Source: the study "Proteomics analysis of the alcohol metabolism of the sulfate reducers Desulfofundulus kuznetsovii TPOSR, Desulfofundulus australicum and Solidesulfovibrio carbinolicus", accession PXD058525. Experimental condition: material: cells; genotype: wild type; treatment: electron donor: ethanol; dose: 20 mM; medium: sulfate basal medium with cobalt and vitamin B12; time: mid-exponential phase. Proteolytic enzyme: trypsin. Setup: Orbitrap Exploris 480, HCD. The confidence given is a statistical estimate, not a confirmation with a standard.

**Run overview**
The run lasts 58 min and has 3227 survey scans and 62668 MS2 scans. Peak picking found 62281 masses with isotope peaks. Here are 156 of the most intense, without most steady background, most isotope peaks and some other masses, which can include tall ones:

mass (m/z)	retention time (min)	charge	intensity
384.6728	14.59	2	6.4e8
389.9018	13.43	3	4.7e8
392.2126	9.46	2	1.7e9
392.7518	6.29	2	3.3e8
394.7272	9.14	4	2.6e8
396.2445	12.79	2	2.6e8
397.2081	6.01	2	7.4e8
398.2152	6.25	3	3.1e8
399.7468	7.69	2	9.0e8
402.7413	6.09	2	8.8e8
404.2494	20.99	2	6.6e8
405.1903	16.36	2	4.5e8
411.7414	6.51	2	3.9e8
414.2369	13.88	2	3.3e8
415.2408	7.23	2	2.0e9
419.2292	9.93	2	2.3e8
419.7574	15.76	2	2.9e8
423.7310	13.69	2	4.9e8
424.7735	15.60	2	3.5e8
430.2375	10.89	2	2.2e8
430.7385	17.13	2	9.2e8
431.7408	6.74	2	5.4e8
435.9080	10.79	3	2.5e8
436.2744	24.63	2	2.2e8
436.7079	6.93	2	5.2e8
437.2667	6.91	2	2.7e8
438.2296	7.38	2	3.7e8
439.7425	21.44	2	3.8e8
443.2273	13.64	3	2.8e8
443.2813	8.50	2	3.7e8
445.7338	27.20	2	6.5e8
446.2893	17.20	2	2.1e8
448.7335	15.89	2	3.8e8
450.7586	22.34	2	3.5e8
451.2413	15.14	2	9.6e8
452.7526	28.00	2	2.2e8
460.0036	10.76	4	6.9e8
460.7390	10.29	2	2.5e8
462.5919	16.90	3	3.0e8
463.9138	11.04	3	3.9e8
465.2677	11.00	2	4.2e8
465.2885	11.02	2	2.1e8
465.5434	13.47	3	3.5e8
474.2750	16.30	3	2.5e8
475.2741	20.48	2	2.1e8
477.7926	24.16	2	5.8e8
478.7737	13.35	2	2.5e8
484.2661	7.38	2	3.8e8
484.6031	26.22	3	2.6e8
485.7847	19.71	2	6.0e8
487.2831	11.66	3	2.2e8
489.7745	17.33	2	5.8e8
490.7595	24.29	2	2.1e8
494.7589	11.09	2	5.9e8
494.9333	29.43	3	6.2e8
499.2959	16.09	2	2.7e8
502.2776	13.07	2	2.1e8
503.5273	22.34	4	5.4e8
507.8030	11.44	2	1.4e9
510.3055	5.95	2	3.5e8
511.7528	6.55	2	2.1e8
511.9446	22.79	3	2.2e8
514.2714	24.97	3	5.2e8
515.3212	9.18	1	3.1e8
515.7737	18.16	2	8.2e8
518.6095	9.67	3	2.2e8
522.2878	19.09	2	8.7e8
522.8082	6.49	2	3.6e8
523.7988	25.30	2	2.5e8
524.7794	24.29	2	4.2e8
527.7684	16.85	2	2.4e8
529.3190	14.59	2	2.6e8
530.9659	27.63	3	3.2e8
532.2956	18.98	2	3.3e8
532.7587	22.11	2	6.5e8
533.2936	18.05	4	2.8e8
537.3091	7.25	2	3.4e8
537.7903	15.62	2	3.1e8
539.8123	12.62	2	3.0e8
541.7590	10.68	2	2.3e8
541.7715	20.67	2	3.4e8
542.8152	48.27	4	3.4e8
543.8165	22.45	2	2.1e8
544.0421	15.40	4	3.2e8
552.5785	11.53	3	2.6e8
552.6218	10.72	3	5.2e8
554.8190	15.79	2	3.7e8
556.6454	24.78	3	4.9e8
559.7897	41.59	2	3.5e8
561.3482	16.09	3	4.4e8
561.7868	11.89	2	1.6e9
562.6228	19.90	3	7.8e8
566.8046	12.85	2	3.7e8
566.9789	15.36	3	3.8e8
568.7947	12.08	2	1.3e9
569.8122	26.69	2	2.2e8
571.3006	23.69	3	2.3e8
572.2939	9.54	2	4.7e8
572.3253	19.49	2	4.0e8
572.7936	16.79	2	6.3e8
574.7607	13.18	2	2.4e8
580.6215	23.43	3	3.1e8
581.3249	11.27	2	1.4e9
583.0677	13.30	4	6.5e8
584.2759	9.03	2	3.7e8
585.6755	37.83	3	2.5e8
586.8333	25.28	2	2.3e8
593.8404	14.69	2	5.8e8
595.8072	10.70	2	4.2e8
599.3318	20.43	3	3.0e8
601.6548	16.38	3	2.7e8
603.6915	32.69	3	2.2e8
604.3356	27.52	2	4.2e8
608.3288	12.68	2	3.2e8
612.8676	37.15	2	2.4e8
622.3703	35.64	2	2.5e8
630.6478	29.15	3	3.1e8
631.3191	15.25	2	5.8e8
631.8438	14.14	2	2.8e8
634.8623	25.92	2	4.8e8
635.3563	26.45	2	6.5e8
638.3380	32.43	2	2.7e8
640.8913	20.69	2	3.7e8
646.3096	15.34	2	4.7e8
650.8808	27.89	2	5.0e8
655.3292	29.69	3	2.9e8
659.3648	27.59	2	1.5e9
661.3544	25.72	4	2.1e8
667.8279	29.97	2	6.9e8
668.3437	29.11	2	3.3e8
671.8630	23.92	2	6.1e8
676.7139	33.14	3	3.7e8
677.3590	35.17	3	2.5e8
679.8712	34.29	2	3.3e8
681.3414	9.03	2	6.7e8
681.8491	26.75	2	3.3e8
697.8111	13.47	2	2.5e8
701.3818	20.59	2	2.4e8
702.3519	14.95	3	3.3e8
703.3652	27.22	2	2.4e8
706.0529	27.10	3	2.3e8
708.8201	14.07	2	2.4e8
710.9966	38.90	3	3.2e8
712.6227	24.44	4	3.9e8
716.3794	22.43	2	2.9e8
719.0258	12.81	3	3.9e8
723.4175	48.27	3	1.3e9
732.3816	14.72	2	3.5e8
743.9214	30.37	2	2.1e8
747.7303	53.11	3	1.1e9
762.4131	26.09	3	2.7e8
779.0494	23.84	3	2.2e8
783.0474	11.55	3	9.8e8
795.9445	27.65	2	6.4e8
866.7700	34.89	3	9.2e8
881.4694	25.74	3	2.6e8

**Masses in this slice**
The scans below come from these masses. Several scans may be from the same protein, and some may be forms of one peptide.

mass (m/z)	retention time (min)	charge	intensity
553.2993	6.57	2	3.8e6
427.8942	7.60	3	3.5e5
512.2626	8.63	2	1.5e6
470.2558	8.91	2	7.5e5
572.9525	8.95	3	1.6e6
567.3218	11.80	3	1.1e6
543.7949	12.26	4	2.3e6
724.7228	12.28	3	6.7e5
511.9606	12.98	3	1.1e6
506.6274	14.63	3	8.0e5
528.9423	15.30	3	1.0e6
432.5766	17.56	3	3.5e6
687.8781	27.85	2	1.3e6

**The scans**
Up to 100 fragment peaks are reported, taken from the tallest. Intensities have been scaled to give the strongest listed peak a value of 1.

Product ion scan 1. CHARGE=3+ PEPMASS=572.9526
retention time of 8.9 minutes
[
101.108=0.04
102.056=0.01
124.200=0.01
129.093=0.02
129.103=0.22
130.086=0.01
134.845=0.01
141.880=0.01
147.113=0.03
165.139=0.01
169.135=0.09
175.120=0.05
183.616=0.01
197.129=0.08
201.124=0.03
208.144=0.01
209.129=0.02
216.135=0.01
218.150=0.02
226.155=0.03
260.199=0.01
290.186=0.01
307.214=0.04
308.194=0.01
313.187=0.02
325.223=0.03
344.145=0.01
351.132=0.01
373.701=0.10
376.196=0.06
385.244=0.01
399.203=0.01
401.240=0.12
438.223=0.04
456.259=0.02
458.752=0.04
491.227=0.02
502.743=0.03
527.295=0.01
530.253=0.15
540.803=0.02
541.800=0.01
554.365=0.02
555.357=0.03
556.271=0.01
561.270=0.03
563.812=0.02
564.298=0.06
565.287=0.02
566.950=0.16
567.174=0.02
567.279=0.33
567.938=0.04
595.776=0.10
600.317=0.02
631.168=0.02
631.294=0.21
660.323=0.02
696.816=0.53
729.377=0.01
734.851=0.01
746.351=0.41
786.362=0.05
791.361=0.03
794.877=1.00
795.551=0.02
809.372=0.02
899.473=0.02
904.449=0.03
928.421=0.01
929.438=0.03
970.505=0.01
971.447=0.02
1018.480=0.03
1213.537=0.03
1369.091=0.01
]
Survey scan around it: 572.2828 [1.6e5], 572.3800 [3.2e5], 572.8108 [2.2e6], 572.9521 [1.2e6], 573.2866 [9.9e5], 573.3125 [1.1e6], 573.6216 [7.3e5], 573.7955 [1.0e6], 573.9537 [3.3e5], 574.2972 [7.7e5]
Ion assignments: {"a1": 101.108, "imm E": 102.056, "int. PV-CO": 169.135, "y1": 175.120, "int. PV": 197.129, "b2-H2O": 208.144, "b2-NH3": 209.129, "b2": 226.155, "b3-H2O": 307.214, "b3": 325.223, "y6++": 373.701, "y3": 376.196, "y7++": 438.223, "y4": 491.227, "y8++": 502.743, "y14+++": 530.253, "prec-H2O+++": 566.950, "prec-NH3+++": 567.279, "y10++": 595.776, "y11++": 631.294, "y12++": 696.816, "y13++": 746.351, "y14-NH3++": 786.362, "y14++": 794.877, "b9": 971.447}
Match: KPVMAGEEEVRDNSR (prob. 99%)
Protein: Ribosomal RNA small subunit methyltransferase H (rsmH, A0A4P6HZ71, Solidesulfovibrio carbinolicus)
Probably co-isolated: KNLMSPEEAK (2+, m/z 573.80): y1 147.113, y2 218.150, y6 660.323, y7 791.361, y8 904.449, b8 929.438

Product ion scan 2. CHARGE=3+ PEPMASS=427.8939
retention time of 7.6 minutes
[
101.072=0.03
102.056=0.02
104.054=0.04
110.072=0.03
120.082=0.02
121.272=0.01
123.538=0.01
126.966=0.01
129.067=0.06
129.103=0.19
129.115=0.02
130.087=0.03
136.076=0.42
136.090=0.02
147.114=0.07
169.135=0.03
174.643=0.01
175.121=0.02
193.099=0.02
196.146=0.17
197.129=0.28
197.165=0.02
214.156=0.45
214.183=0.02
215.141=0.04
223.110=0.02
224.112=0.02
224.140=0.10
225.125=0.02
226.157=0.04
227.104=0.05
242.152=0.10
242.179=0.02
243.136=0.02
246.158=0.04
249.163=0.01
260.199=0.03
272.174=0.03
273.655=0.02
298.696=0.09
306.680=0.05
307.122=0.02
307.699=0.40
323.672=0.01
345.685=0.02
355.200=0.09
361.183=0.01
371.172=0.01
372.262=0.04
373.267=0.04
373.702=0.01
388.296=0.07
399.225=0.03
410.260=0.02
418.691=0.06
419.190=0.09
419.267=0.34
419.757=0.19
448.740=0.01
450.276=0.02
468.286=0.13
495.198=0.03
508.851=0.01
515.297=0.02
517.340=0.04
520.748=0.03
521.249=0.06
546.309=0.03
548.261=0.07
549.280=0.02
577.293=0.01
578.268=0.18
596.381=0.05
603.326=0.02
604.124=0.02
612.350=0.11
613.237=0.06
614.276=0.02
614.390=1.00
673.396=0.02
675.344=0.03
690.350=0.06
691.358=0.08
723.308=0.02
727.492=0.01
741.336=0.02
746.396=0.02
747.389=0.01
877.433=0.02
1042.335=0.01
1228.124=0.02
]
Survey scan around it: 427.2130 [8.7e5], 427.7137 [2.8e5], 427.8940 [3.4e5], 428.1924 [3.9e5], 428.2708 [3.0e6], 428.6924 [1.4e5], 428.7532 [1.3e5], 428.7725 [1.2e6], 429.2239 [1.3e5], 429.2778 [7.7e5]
Ion assignments: {"imm E": 102.056, "imm M": 104.054, "imm R": 129.115, "imm Y": 136.076, "y1": 175.121, "y2": 246.158, "y5++": 273.655, "y3": 361.183, "y7++": 373.702, "y9++": 520.748, "y5": 546.309, "y10++": 577.293, "y6": 675.344, "y7": 746.396, "y8": 877.433}
Match: KLYMAEGKDAR (prob. 90%)
Protein: Nif11 domain-containing protein (C3Y92_17840, A0A4P6HP05, Solidesulfovibrio carbinolicus)

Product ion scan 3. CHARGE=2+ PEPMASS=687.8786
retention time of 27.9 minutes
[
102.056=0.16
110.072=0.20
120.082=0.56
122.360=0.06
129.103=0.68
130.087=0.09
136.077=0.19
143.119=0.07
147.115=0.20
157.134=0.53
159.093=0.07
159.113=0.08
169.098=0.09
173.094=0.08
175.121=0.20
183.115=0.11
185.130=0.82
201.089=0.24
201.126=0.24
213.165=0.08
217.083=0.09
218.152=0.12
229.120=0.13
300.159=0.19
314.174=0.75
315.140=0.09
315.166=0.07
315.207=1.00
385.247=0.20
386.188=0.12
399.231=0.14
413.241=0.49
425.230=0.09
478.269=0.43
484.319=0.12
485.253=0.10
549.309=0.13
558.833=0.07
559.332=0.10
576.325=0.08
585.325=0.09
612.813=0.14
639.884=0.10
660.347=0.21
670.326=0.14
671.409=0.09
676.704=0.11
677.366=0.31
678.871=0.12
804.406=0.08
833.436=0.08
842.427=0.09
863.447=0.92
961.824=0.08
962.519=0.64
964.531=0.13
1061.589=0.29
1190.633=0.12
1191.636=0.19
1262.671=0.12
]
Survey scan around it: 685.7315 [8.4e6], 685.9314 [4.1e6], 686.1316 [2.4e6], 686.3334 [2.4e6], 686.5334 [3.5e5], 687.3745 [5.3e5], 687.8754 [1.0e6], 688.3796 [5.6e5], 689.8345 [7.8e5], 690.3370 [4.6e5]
Ion assignments: {"imm E": 102.056, "y1-H2O": 129.103, "y1-NH3": 130.087, "imm Y": 136.077, "y1": 147.115, "a2": 157.134, "imm W": 159.093, "int. PA": 169.098, "int. AE-CO": 173.094, "b2": 185.130, "int. AE": 201.089, "y2-NH3": 201.126, "y2": 218.152, "int. EV": 229.120, "int. AEV": 300.159, "b3": 314.174, "y3": 315.207, "a4": 385.247, "int. WQA": 386.188, "b4": 413.241, "y4": 478.269, "int. VWQA": 485.253, "y5": 549.309, "y6-NH3": 660.347, "y6": 677.366, "prec-H2O++": 678.871, "y7": 863.447, "y8": 962.519, "y9": 1061.589, "y10": 1190.633}
Match: LAEVVWQAYPAK (prob. 99%)
Protein: Ribosomal RNA small subunit methyltransferase H (rsmH, A0A4P6HZ71, Solidesulfovibrio carbinolicus)

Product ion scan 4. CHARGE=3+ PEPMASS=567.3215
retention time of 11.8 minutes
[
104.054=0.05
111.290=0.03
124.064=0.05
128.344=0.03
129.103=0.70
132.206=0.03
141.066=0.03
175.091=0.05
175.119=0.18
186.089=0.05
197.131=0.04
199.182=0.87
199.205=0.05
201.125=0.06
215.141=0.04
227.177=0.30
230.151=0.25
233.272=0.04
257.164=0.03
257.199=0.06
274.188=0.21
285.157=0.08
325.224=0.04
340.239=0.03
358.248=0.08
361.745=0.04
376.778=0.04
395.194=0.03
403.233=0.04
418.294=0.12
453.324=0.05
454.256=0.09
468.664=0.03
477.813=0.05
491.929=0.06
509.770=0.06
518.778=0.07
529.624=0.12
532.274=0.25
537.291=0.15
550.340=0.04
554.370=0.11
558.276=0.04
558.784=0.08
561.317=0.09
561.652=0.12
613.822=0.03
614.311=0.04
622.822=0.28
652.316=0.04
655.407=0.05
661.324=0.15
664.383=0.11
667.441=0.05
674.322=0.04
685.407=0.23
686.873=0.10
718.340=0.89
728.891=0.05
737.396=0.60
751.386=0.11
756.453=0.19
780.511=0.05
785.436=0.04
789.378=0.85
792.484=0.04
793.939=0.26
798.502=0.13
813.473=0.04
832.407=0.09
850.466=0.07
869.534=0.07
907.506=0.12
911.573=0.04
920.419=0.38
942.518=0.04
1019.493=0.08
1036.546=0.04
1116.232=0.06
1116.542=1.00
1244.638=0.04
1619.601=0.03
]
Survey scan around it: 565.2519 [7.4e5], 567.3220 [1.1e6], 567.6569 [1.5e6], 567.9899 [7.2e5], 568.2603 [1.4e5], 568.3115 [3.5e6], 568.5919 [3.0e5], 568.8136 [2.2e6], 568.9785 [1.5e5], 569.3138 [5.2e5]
Ion assignments: {"imm M": 104.054, "y1": 175.119, "int. PV": 197.131, "a2": 199.182, "int. LT": 215.141, "b2": 227.177, "int. TK": 230.151, "y2-NH3": 257.164, "int. KK": 257.199, "y2": 274.188, "int. KPV": 325.224, "int. TKK-H2O": 340.239, "int. TKK": 358.248, "y7++": 395.194, "y3": 403.233, "int. KKPV": 453.324, "y13+++": 491.929, "y14+++": 529.624, "y4": 532.274, "prec-H2O+++": 561.317, "prec-NH3+++": 561.652, "y11-H2O++": 613.822, "y11-NH3++": 614.311, "y11++": 622.822, "y5": 661.324, "y12++": 686.873, "y6": 718.340, "y13-NH3++": 728.891, "y13++": 737.396, "y7": 789.378, "y14++": 793.939, "b8": 911.573, "y8": 920.419, "y9": 1019.493, "y10": 1116.542, "y11": 1244.638}
Match: ILTKKPVMAGEEEVR (prob. 99%)
Protein: Ribosomal RNA small subunit methyltransferase H (rsmH, A0A4P6HZ71, Solidesulfovibrio carbinolicus)

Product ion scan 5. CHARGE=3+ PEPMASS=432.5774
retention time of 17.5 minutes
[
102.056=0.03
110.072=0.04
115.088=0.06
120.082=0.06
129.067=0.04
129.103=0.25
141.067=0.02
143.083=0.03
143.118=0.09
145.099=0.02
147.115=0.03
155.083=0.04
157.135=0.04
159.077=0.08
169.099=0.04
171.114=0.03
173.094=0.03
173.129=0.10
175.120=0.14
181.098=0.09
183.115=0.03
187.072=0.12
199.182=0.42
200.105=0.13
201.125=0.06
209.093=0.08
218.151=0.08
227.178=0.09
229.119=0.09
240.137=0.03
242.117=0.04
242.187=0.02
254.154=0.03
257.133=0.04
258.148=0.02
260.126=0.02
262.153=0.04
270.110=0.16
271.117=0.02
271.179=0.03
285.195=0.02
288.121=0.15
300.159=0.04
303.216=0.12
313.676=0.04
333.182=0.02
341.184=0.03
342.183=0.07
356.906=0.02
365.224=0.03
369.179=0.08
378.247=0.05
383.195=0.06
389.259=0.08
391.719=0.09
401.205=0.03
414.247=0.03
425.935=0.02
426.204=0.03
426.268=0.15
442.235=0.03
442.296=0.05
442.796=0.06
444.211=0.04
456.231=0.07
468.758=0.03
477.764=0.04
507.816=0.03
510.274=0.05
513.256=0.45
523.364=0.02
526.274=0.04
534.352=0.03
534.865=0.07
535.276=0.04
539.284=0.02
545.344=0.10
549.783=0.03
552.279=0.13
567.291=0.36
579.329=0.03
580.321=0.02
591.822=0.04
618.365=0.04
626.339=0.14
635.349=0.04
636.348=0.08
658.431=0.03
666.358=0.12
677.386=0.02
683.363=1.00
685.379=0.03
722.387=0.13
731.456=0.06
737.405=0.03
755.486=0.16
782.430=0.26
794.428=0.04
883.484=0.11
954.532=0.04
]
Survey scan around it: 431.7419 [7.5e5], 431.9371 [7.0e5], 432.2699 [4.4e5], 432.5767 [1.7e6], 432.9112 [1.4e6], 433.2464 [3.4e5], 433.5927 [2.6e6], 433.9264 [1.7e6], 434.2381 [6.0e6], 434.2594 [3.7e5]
Ion assignments: {"imm H": 110.072, "int. GL-CO": 143.118, "int. AT-CO": 145.099, "int. AT-H2O": 155.083, "int. DA-CO": 159.077, "int. GL": 171.114, "int. AT": 173.094, "int. TV-CO": 173.129, "y1": 175.120, "int. TV-H2O": 183.115, "int. DA": 187.072, "a2": 199.182, "y3++": 200.105, "int. TV": 201.125, "b2": 227.178, "int. LD": 229.119, "int. TVG-H2O": 240.137, "y5++": 257.133, "int. TVG": 258.148, "y2": 262.153, "int. DAT-H2O": 270.110, "int. DAT": 288.121, "int. LDA": 300.159, "y6++": 313.676, "y7-H2O++": 333.182, "y7++": 342.183, "y8++": 391.719, "int. LDAT": 401.205, "y9++": 442.235, "y4": 456.231, "y10-H2O++": 468.758, "y10++": 477.764, "y5": 513.256, "y11-H2O++": 526.274, "y11++": 535.276, "y12++": 591.822, "y6": 626.339, "y7": 683.363, "y8": 782.430, "y9": 883.484, "y10": 954.532}
Match: ILDATVGLGGHSR (prob. 99%)
Protein: Ribosomal RNA small subunit methyltransferase H (rsmH, A0A4P6HZ71, Solidesulfovibrio carbinolicus)

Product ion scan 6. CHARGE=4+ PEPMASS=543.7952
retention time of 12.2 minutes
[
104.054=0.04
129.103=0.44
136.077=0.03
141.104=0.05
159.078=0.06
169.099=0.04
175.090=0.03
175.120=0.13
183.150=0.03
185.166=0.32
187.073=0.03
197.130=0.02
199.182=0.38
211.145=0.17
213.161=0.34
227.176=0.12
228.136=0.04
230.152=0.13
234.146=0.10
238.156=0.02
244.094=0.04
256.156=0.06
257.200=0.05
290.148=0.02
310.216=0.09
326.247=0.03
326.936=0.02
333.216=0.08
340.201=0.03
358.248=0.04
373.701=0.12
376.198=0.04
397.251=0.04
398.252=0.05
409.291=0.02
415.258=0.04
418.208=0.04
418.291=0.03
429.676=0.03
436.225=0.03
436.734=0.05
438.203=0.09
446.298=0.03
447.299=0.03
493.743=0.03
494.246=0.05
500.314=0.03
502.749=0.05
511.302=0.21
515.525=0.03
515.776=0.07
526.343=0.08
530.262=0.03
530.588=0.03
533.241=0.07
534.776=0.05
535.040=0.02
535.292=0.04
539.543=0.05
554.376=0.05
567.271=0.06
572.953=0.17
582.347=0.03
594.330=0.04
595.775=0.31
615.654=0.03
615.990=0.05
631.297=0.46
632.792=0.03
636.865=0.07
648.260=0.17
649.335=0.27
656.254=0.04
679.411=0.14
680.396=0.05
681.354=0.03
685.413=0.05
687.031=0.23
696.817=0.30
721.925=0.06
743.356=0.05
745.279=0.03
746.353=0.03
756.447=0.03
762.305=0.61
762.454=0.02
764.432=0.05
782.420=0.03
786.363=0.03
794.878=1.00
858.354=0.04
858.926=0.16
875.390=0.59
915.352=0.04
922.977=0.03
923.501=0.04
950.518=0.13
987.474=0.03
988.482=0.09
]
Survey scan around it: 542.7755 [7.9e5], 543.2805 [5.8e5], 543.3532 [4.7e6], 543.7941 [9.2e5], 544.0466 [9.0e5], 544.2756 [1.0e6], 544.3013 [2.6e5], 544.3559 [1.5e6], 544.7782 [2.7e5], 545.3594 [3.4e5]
Compared with scan 1, the neutral mass is about 455.32 Da heavier. The peaks in common include scan 1's y3, y6++, y8++, y10++, y11++, y12++, y13++ and y14++.
Ion assignments: {"imm M": 104.054, "y1": 175.120, "int. PV": 197.130, "a2": 199.182, "b2": 227.176, "int. TK": 230.152, "int. KK": 257.200, "b3-H2O": 310.216, "int. TKK": 358.248, "y6++": 373.701, "y3": 376.198, "y8-H2O++": 493.743, "y8++": 502.749, "y18++++": 515.525, "y18++++ 13C": 515.776, "prec-NH3++++": 539.543, "y9++": 567.271, "y15+++": 572.953, "y10++": 595.775, "y16+++": 615.654, "y16+++ 13C": 615.990, "y11++": 631.297, "y17+++": 649.335, "y18+++": 687.031, "y12++": 696.817, "y13++": 746.353, "y14-NH3++": 786.363, "y14++": 794.878, "y15++": 858.926, "y16++": 922.977}
Match: ILTKKPVMAGEEEVRDNSR (prob. 99%)
Protein: Ribosomal RNA small subunit methyltransferase H (rsmH, A0A4P6HZ71, Solidesulfovibrio carbinolicus)
Probably co-isolated: DAGIARPTPAPAPAPAR (3+, m/z 543.64): b2 187.073, b3 244.094, y5 511.302, b8 782.420, b10 950.518

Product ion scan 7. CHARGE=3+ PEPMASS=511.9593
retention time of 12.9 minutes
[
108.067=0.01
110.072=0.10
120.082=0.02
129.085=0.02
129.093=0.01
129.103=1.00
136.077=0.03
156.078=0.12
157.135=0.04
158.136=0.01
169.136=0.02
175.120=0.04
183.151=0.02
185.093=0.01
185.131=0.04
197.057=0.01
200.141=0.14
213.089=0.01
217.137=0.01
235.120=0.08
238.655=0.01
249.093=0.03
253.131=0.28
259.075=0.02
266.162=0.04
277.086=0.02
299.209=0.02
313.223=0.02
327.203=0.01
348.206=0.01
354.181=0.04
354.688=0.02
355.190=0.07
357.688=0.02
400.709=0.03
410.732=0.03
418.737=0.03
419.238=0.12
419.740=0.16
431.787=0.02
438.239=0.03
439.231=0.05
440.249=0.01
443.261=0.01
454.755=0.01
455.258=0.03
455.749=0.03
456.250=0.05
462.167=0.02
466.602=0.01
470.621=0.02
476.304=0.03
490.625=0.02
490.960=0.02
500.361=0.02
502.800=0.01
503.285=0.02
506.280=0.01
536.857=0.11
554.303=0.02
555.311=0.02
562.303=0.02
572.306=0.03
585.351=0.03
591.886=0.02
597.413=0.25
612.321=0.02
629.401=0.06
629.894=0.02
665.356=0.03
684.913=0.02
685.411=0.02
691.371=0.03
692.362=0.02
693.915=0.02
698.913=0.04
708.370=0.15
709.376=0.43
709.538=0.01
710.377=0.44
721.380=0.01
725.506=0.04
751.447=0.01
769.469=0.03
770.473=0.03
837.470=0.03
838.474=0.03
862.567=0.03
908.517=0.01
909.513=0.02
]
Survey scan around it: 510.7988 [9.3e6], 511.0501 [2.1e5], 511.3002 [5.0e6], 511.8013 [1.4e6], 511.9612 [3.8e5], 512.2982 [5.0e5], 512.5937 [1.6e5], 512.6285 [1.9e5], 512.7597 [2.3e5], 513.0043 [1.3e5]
Ion assignments: {"imm H": 110.072, "y1": 175.120, "b2-CH4SO": 213.089, "a2": 249.093, "b2-H2O": 259.075, "b2": 277.086, "y5++": 299.209, "y7++": 431.787, "b4": 462.167, "prec-CH4SO+++": 490.625, "prec-CH4SO+++ 13C": 490.960, "y4": 500.361, "prec-NH3+++": 506.280, "y9++": 536.857, "y5": 597.413, "y11++": 629.401, "y12-H2O++": 684.913, "y12-NH3++": 685.411, "y12++": 693.915, "y6": 725.506, "y7": 862.567}
Match: M(ox)EGQPIHKPVLLR (prob. 99%)
Protein: Ribosomal RNA small subunit methyltransferase H (rsmH, A0A4P6HZ71, Solidesulfovibrio carbinolicus)

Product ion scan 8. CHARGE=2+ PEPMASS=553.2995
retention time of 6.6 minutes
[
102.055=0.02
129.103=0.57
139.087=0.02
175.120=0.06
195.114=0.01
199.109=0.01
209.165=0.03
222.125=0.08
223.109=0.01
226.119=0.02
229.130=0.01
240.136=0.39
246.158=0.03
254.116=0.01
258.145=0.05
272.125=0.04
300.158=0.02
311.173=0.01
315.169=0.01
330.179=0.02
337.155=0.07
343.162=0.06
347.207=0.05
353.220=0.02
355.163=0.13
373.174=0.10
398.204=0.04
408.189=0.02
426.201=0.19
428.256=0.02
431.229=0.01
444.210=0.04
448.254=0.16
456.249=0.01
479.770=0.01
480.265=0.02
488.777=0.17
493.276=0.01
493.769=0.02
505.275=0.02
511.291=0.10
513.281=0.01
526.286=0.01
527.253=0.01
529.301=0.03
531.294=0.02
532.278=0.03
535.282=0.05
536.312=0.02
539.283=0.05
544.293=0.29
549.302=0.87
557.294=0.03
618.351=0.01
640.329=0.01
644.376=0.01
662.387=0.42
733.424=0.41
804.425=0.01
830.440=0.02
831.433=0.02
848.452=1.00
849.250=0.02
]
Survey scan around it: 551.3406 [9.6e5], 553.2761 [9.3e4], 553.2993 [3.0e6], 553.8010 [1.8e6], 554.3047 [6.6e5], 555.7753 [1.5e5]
Ion assignments: {"a1": 102.055, "y1": 175.120, "y2-NH3": 229.130, "b2-H2O": 240.136, "y2": 246.158, "b2": 258.145, "int. DAI": 300.158, "int. KDA": 315.169, "y3-NH3": 330.179, "y3": 347.207, "b3-H2O": 355.163, "b3": 373.174, "b4-H2O": 426.201, "y4-NH3": 431.229, "b4": 444.210, "y4": 448.254, "y9-H2O++": 479.770, "y9-NH3++": 480.265, "y9++": 488.777, "a5": 529.301, "y5-H2O": 531.294, "y5-NH3": 532.278, "b5-H2O": 539.283, "prec-H2O++": 544.293, "y5": 549.302, "b5": 557.294, "b6-H2O": 640.329, "y6-H2O": 644.376, "y6": 662.387, "y7": 733.424, "y8-H2O": 830.440, "y8-NH3": 831.433, "y8": 848.452}
Match: EKDAITTTAR (prob. 99%)
Protein: Ribosomal RNA small subunit methyltransferase H (rsmH, A0A4P6HZ71, Solidesulfovibrio carbinolicus)

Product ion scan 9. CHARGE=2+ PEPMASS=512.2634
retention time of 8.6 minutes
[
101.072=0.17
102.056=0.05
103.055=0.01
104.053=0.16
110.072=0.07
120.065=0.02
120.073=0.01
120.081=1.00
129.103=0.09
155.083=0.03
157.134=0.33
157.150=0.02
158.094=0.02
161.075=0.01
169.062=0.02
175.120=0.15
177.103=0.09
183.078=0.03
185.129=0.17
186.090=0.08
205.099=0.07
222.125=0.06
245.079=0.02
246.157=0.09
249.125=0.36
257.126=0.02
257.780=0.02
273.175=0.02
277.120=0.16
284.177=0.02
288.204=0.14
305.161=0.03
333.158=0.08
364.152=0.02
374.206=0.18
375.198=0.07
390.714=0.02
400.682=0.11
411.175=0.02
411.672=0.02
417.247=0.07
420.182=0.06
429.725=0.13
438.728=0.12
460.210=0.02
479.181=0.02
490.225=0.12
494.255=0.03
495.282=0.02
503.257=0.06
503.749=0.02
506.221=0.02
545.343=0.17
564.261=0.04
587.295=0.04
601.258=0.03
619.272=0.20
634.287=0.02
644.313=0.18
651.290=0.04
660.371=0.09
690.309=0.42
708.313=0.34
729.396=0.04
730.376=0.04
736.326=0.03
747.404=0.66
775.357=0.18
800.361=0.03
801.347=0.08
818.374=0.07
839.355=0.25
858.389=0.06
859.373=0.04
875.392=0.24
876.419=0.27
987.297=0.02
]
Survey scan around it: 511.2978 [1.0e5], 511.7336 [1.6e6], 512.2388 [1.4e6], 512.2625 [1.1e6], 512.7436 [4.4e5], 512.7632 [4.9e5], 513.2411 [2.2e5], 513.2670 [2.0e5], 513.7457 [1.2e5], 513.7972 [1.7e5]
Ion assignments: {"imm E": 102.056, "imm F": 120.081, "y1-NH3": 158.094, "y1": 175.120, "a2": 249.125, "y4++": 273.175, "b2": 277.120, "y2": 288.204, "b3": 364.152, "y6++": 374.206, "y3": 417.247, "y7-H2O++": 429.725, "y7++": 438.728, "b4": 479.181, "prec-H2O++": 503.257, "prec-NH3++": 503.749, "y4": 545.343, "y5": 660.371, "y6-H2O": 729.396, "y6-NH3": 730.376, "b6": 736.326, "y6": 747.404}
Match: FESDKELR (prob. 99%)
Protein: Nif11 domain-containing protein (C3Y92_17840, A0A4P6HP05, Solidesulfovibrio carbinolicus)

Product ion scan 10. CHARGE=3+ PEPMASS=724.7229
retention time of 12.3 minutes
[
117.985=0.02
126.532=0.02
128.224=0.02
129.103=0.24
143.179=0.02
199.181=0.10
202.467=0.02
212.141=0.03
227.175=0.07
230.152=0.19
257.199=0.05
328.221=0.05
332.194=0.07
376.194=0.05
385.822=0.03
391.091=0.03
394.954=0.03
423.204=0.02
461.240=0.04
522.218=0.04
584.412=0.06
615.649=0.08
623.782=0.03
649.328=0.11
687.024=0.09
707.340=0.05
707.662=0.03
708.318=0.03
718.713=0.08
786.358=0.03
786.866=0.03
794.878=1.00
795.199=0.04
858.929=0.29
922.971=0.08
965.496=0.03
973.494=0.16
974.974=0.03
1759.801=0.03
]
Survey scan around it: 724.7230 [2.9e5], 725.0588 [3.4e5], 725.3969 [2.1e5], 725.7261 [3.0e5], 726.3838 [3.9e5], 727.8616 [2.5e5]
Same neutral mass as scan 6, in a different charge state and at about the same time. The peaks in common include that scan's b2, y3, y14++, y15++, y16++, y16+++, y17+++ and y18+++.
Ion assignments: {"a2": 199.181, "int. TK-H2O": 212.141, "b2": 227.175, "int. TK": 230.152, "int. KK": 257.199, "b3": 328.221, "y3": 376.194, "b5": 584.412, "y16+++": 615.649, "y17+++": 649.328, "y18+++": 687.024, "prec-H2O+++": 718.713, "y14-NH3++": 786.358, "y14-NH3++ 13C": 786.866, "y14++": 794.878, "y15++": 858.929, "y16++": 922.971, "y17++": 973.494}
Match: ILTKKPVMAGEEEVRDNSR (prob. 90%)
Protein: Ribosomal RNA small subunit methyltransferase H (rsmH, A0A4P6HZ71, Solidesulfovibrio carbinolicus)

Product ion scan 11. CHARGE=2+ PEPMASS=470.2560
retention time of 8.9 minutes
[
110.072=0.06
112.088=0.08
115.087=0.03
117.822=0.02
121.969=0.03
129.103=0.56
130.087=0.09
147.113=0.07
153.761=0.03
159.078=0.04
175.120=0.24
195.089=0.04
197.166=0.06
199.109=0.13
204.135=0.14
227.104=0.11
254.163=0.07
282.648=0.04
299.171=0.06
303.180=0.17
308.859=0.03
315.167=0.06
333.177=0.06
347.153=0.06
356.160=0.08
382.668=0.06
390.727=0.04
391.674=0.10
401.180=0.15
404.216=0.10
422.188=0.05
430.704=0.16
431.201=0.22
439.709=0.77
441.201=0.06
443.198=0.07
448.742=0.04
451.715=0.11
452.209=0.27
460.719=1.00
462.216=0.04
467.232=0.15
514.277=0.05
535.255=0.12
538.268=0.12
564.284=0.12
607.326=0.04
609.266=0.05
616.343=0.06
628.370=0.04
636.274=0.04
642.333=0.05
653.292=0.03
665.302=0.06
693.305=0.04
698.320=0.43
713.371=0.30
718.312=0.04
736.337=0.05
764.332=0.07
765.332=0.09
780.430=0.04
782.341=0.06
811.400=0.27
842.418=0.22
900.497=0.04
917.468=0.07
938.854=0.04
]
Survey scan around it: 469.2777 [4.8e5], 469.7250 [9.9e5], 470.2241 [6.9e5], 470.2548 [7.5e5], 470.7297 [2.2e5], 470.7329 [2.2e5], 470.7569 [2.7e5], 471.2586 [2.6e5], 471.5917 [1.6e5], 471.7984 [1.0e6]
Ion assignments: {"y1-H2O": 129.103, "y1-NH3": 130.087, "y1": 147.113, "y2": 204.135, "y3-H2O": 315.167, "y3": 333.177, "y4": 404.216, "y5": 535.255, "b5": 607.326, "y6": 698.320, "y7": 811.400}
Match: KLYMAEGK (prob. 99%)
Protein: Nif11 domain-containing protein (C3Y92_17840, A0A4P6HP05, Solidesulfovibrio carbinolicus)

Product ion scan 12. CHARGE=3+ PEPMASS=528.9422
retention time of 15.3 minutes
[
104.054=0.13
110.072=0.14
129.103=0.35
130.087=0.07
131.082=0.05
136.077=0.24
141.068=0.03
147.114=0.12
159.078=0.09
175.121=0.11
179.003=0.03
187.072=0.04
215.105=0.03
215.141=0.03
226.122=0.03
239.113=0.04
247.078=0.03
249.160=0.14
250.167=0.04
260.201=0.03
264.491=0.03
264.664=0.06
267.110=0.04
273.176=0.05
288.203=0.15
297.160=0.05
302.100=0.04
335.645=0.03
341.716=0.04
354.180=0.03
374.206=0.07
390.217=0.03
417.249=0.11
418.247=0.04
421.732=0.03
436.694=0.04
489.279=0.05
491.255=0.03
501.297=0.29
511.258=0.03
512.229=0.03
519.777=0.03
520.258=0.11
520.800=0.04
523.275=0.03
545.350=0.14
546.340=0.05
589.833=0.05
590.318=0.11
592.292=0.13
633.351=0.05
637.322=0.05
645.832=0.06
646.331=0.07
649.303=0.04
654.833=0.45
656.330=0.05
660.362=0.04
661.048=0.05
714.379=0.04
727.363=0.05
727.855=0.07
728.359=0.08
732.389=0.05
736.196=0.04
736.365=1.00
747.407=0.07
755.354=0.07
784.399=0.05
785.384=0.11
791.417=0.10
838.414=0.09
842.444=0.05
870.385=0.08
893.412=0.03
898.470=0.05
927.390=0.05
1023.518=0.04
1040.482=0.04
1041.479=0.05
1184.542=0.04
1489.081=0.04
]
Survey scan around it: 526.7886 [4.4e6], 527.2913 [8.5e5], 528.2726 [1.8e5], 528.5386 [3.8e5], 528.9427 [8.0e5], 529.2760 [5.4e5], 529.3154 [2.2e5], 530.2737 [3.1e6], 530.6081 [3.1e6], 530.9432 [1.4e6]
Relative to scan 9, the neutral mass is about 561.29 Da heavier. Recurring here: that scan's y1, y2, y3, y4, y4++, y5, y6 and y6++. Moved by the same mass: that scan's b2 to 838.414 (b6 here), b4 to 1040.482 (b8 here).
Ion assignments: {"imm Y": 136.077, "y1": 175.121, "a2": 249.160, "y4-NH3++": 264.664, "y4++": 273.176, "y2": 288.203, "y6++": 374.206, "y3": 417.249, "b8-NH3++": 512.229, "int. RFES": 520.258, "prec-NH3+++": 523.275, "y4": 545.350, "y9++": 590.318, "y10-H2O++": 645.832, "y10-NH3++": 646.331, "b10++": 649.303, "y10++": 654.833, "y5": 660.362, "y11-H2O++": 727.363, "y11-NH3++": 727.855, "y11-NH3++ 13C": 728.359, "y11++": 736.365, "y6": 747.407, "b6": 838.414, "y8": 1023.518, "b8": 1040.482, "b8 13C": 1041.479}
Match: LYERFESDKELR (prob. 99%)
Protein: Nif11 domain-containing protein (C3Y92_17840, A0A4P6HP05, Solidesulfovibrio carbinolicus)

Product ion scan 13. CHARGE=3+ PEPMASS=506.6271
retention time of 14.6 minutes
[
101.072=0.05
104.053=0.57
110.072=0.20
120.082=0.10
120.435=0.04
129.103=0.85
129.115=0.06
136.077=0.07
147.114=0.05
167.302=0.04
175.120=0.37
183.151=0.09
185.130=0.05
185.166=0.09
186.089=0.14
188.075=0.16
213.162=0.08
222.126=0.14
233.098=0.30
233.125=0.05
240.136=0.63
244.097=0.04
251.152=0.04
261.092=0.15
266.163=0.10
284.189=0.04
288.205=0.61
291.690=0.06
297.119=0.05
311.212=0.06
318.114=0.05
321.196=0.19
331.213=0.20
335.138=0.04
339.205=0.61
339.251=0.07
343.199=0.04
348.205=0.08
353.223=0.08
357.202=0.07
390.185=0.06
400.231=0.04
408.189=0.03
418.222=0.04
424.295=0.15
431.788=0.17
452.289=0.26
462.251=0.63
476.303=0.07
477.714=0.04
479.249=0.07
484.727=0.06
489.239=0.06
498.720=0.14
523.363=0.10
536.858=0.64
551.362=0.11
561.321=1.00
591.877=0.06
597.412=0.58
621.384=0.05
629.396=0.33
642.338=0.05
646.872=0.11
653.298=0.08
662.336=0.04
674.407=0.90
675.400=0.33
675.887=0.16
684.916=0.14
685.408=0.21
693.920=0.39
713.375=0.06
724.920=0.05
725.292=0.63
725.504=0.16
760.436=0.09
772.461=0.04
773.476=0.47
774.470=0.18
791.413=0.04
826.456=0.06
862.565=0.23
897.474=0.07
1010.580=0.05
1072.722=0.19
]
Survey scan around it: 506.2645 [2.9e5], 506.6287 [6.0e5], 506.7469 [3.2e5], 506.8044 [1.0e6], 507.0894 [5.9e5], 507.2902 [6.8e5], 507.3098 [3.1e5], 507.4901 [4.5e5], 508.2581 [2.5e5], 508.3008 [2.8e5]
Compared with scan 7, this peptide measures about 16.00 Da lighter. Shared peaks include scan 7's y1, y5, y6, y7, y7++, y9++, y11++ and y12++. Shifted by that mass: that scan's b2 to 261.092.
Ion assignments: {"imm Q": 101.072, "imm M": 104.053, "imm H": 110.072, "imm R": 129.115, "y1": 175.120, "a2": 233.098, "b2": 261.092, "y2": 288.205, "b3": 318.114, "int. QPI": 339.205, "int. PIH": 348.205, "y7++": 431.788, "int. PIHK": 476.303, "y9++": 536.858, "y5": 597.412, "y11++": 629.396, "y12-H2O++": 684.916, "y12-NH3++": 685.408, "y12++": 693.920, "y6": 725.504, "y7": 862.565}
Match: MEGQPIHKPVLLR (prob. 99%)
Protein: Ribosomal RNA small subunit methyltransferase H (rsmH, A0A4P6HZ71, Solidesulfovibrio carbinolicus)

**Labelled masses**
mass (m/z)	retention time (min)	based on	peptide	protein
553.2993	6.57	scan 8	EKDAITTTAR	rsmH
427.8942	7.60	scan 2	KLYMAEGKDAR	Nif11 domain-containing protein (A0A4P6HP05)
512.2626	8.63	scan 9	FESDKELR	Nif11 domain-containing protein (A0A4P6HP05)
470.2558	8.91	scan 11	KLYMAEGK	Nif11 domain-containing protein (A0A4P6HP05)
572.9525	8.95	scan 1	KPVMAGEEEVRDNSR	rsmH
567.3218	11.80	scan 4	ILTKKPVMAGEEEVR	rsmH
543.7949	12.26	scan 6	ILTKKPVMAGEEEVRDNSR	rsmH
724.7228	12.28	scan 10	ILTKKPVMAGEEEVRDNSR	rsmH
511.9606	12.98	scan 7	M(ox)EGQPIHKPVLLR	rsmH
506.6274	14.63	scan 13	MEGQPIHKPVLLR	rsmH
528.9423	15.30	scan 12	LYERFESDKELR	Nif11 domain-containing protein (A0A4P6HP05)
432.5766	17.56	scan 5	ILDATVGLGGHSR	rsmH
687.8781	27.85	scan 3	LAEVVWQAYPAK	rsmH

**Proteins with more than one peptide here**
- Scans 1, 3, 4, 5, 6, 7, 8, 10 and 13: 7 peptides of Ribosomal RNA small subunit methyltransferase H (rsmH, A0A4P6HZ71, Solidesulfovibrio carbinolicus). These scans cover residues 1-13, 27-39, 176-197 and 285-303 of its 324 residues.
- Scans 2, 9, 11 and 12: 4 peptides of Nif11 domain-containing protein (C3Y92_17840, A0A4P6HP05, Solidesulfovibrio carbinolicus). These scans cover residues 9-20 and 22-32 of its 81 residues.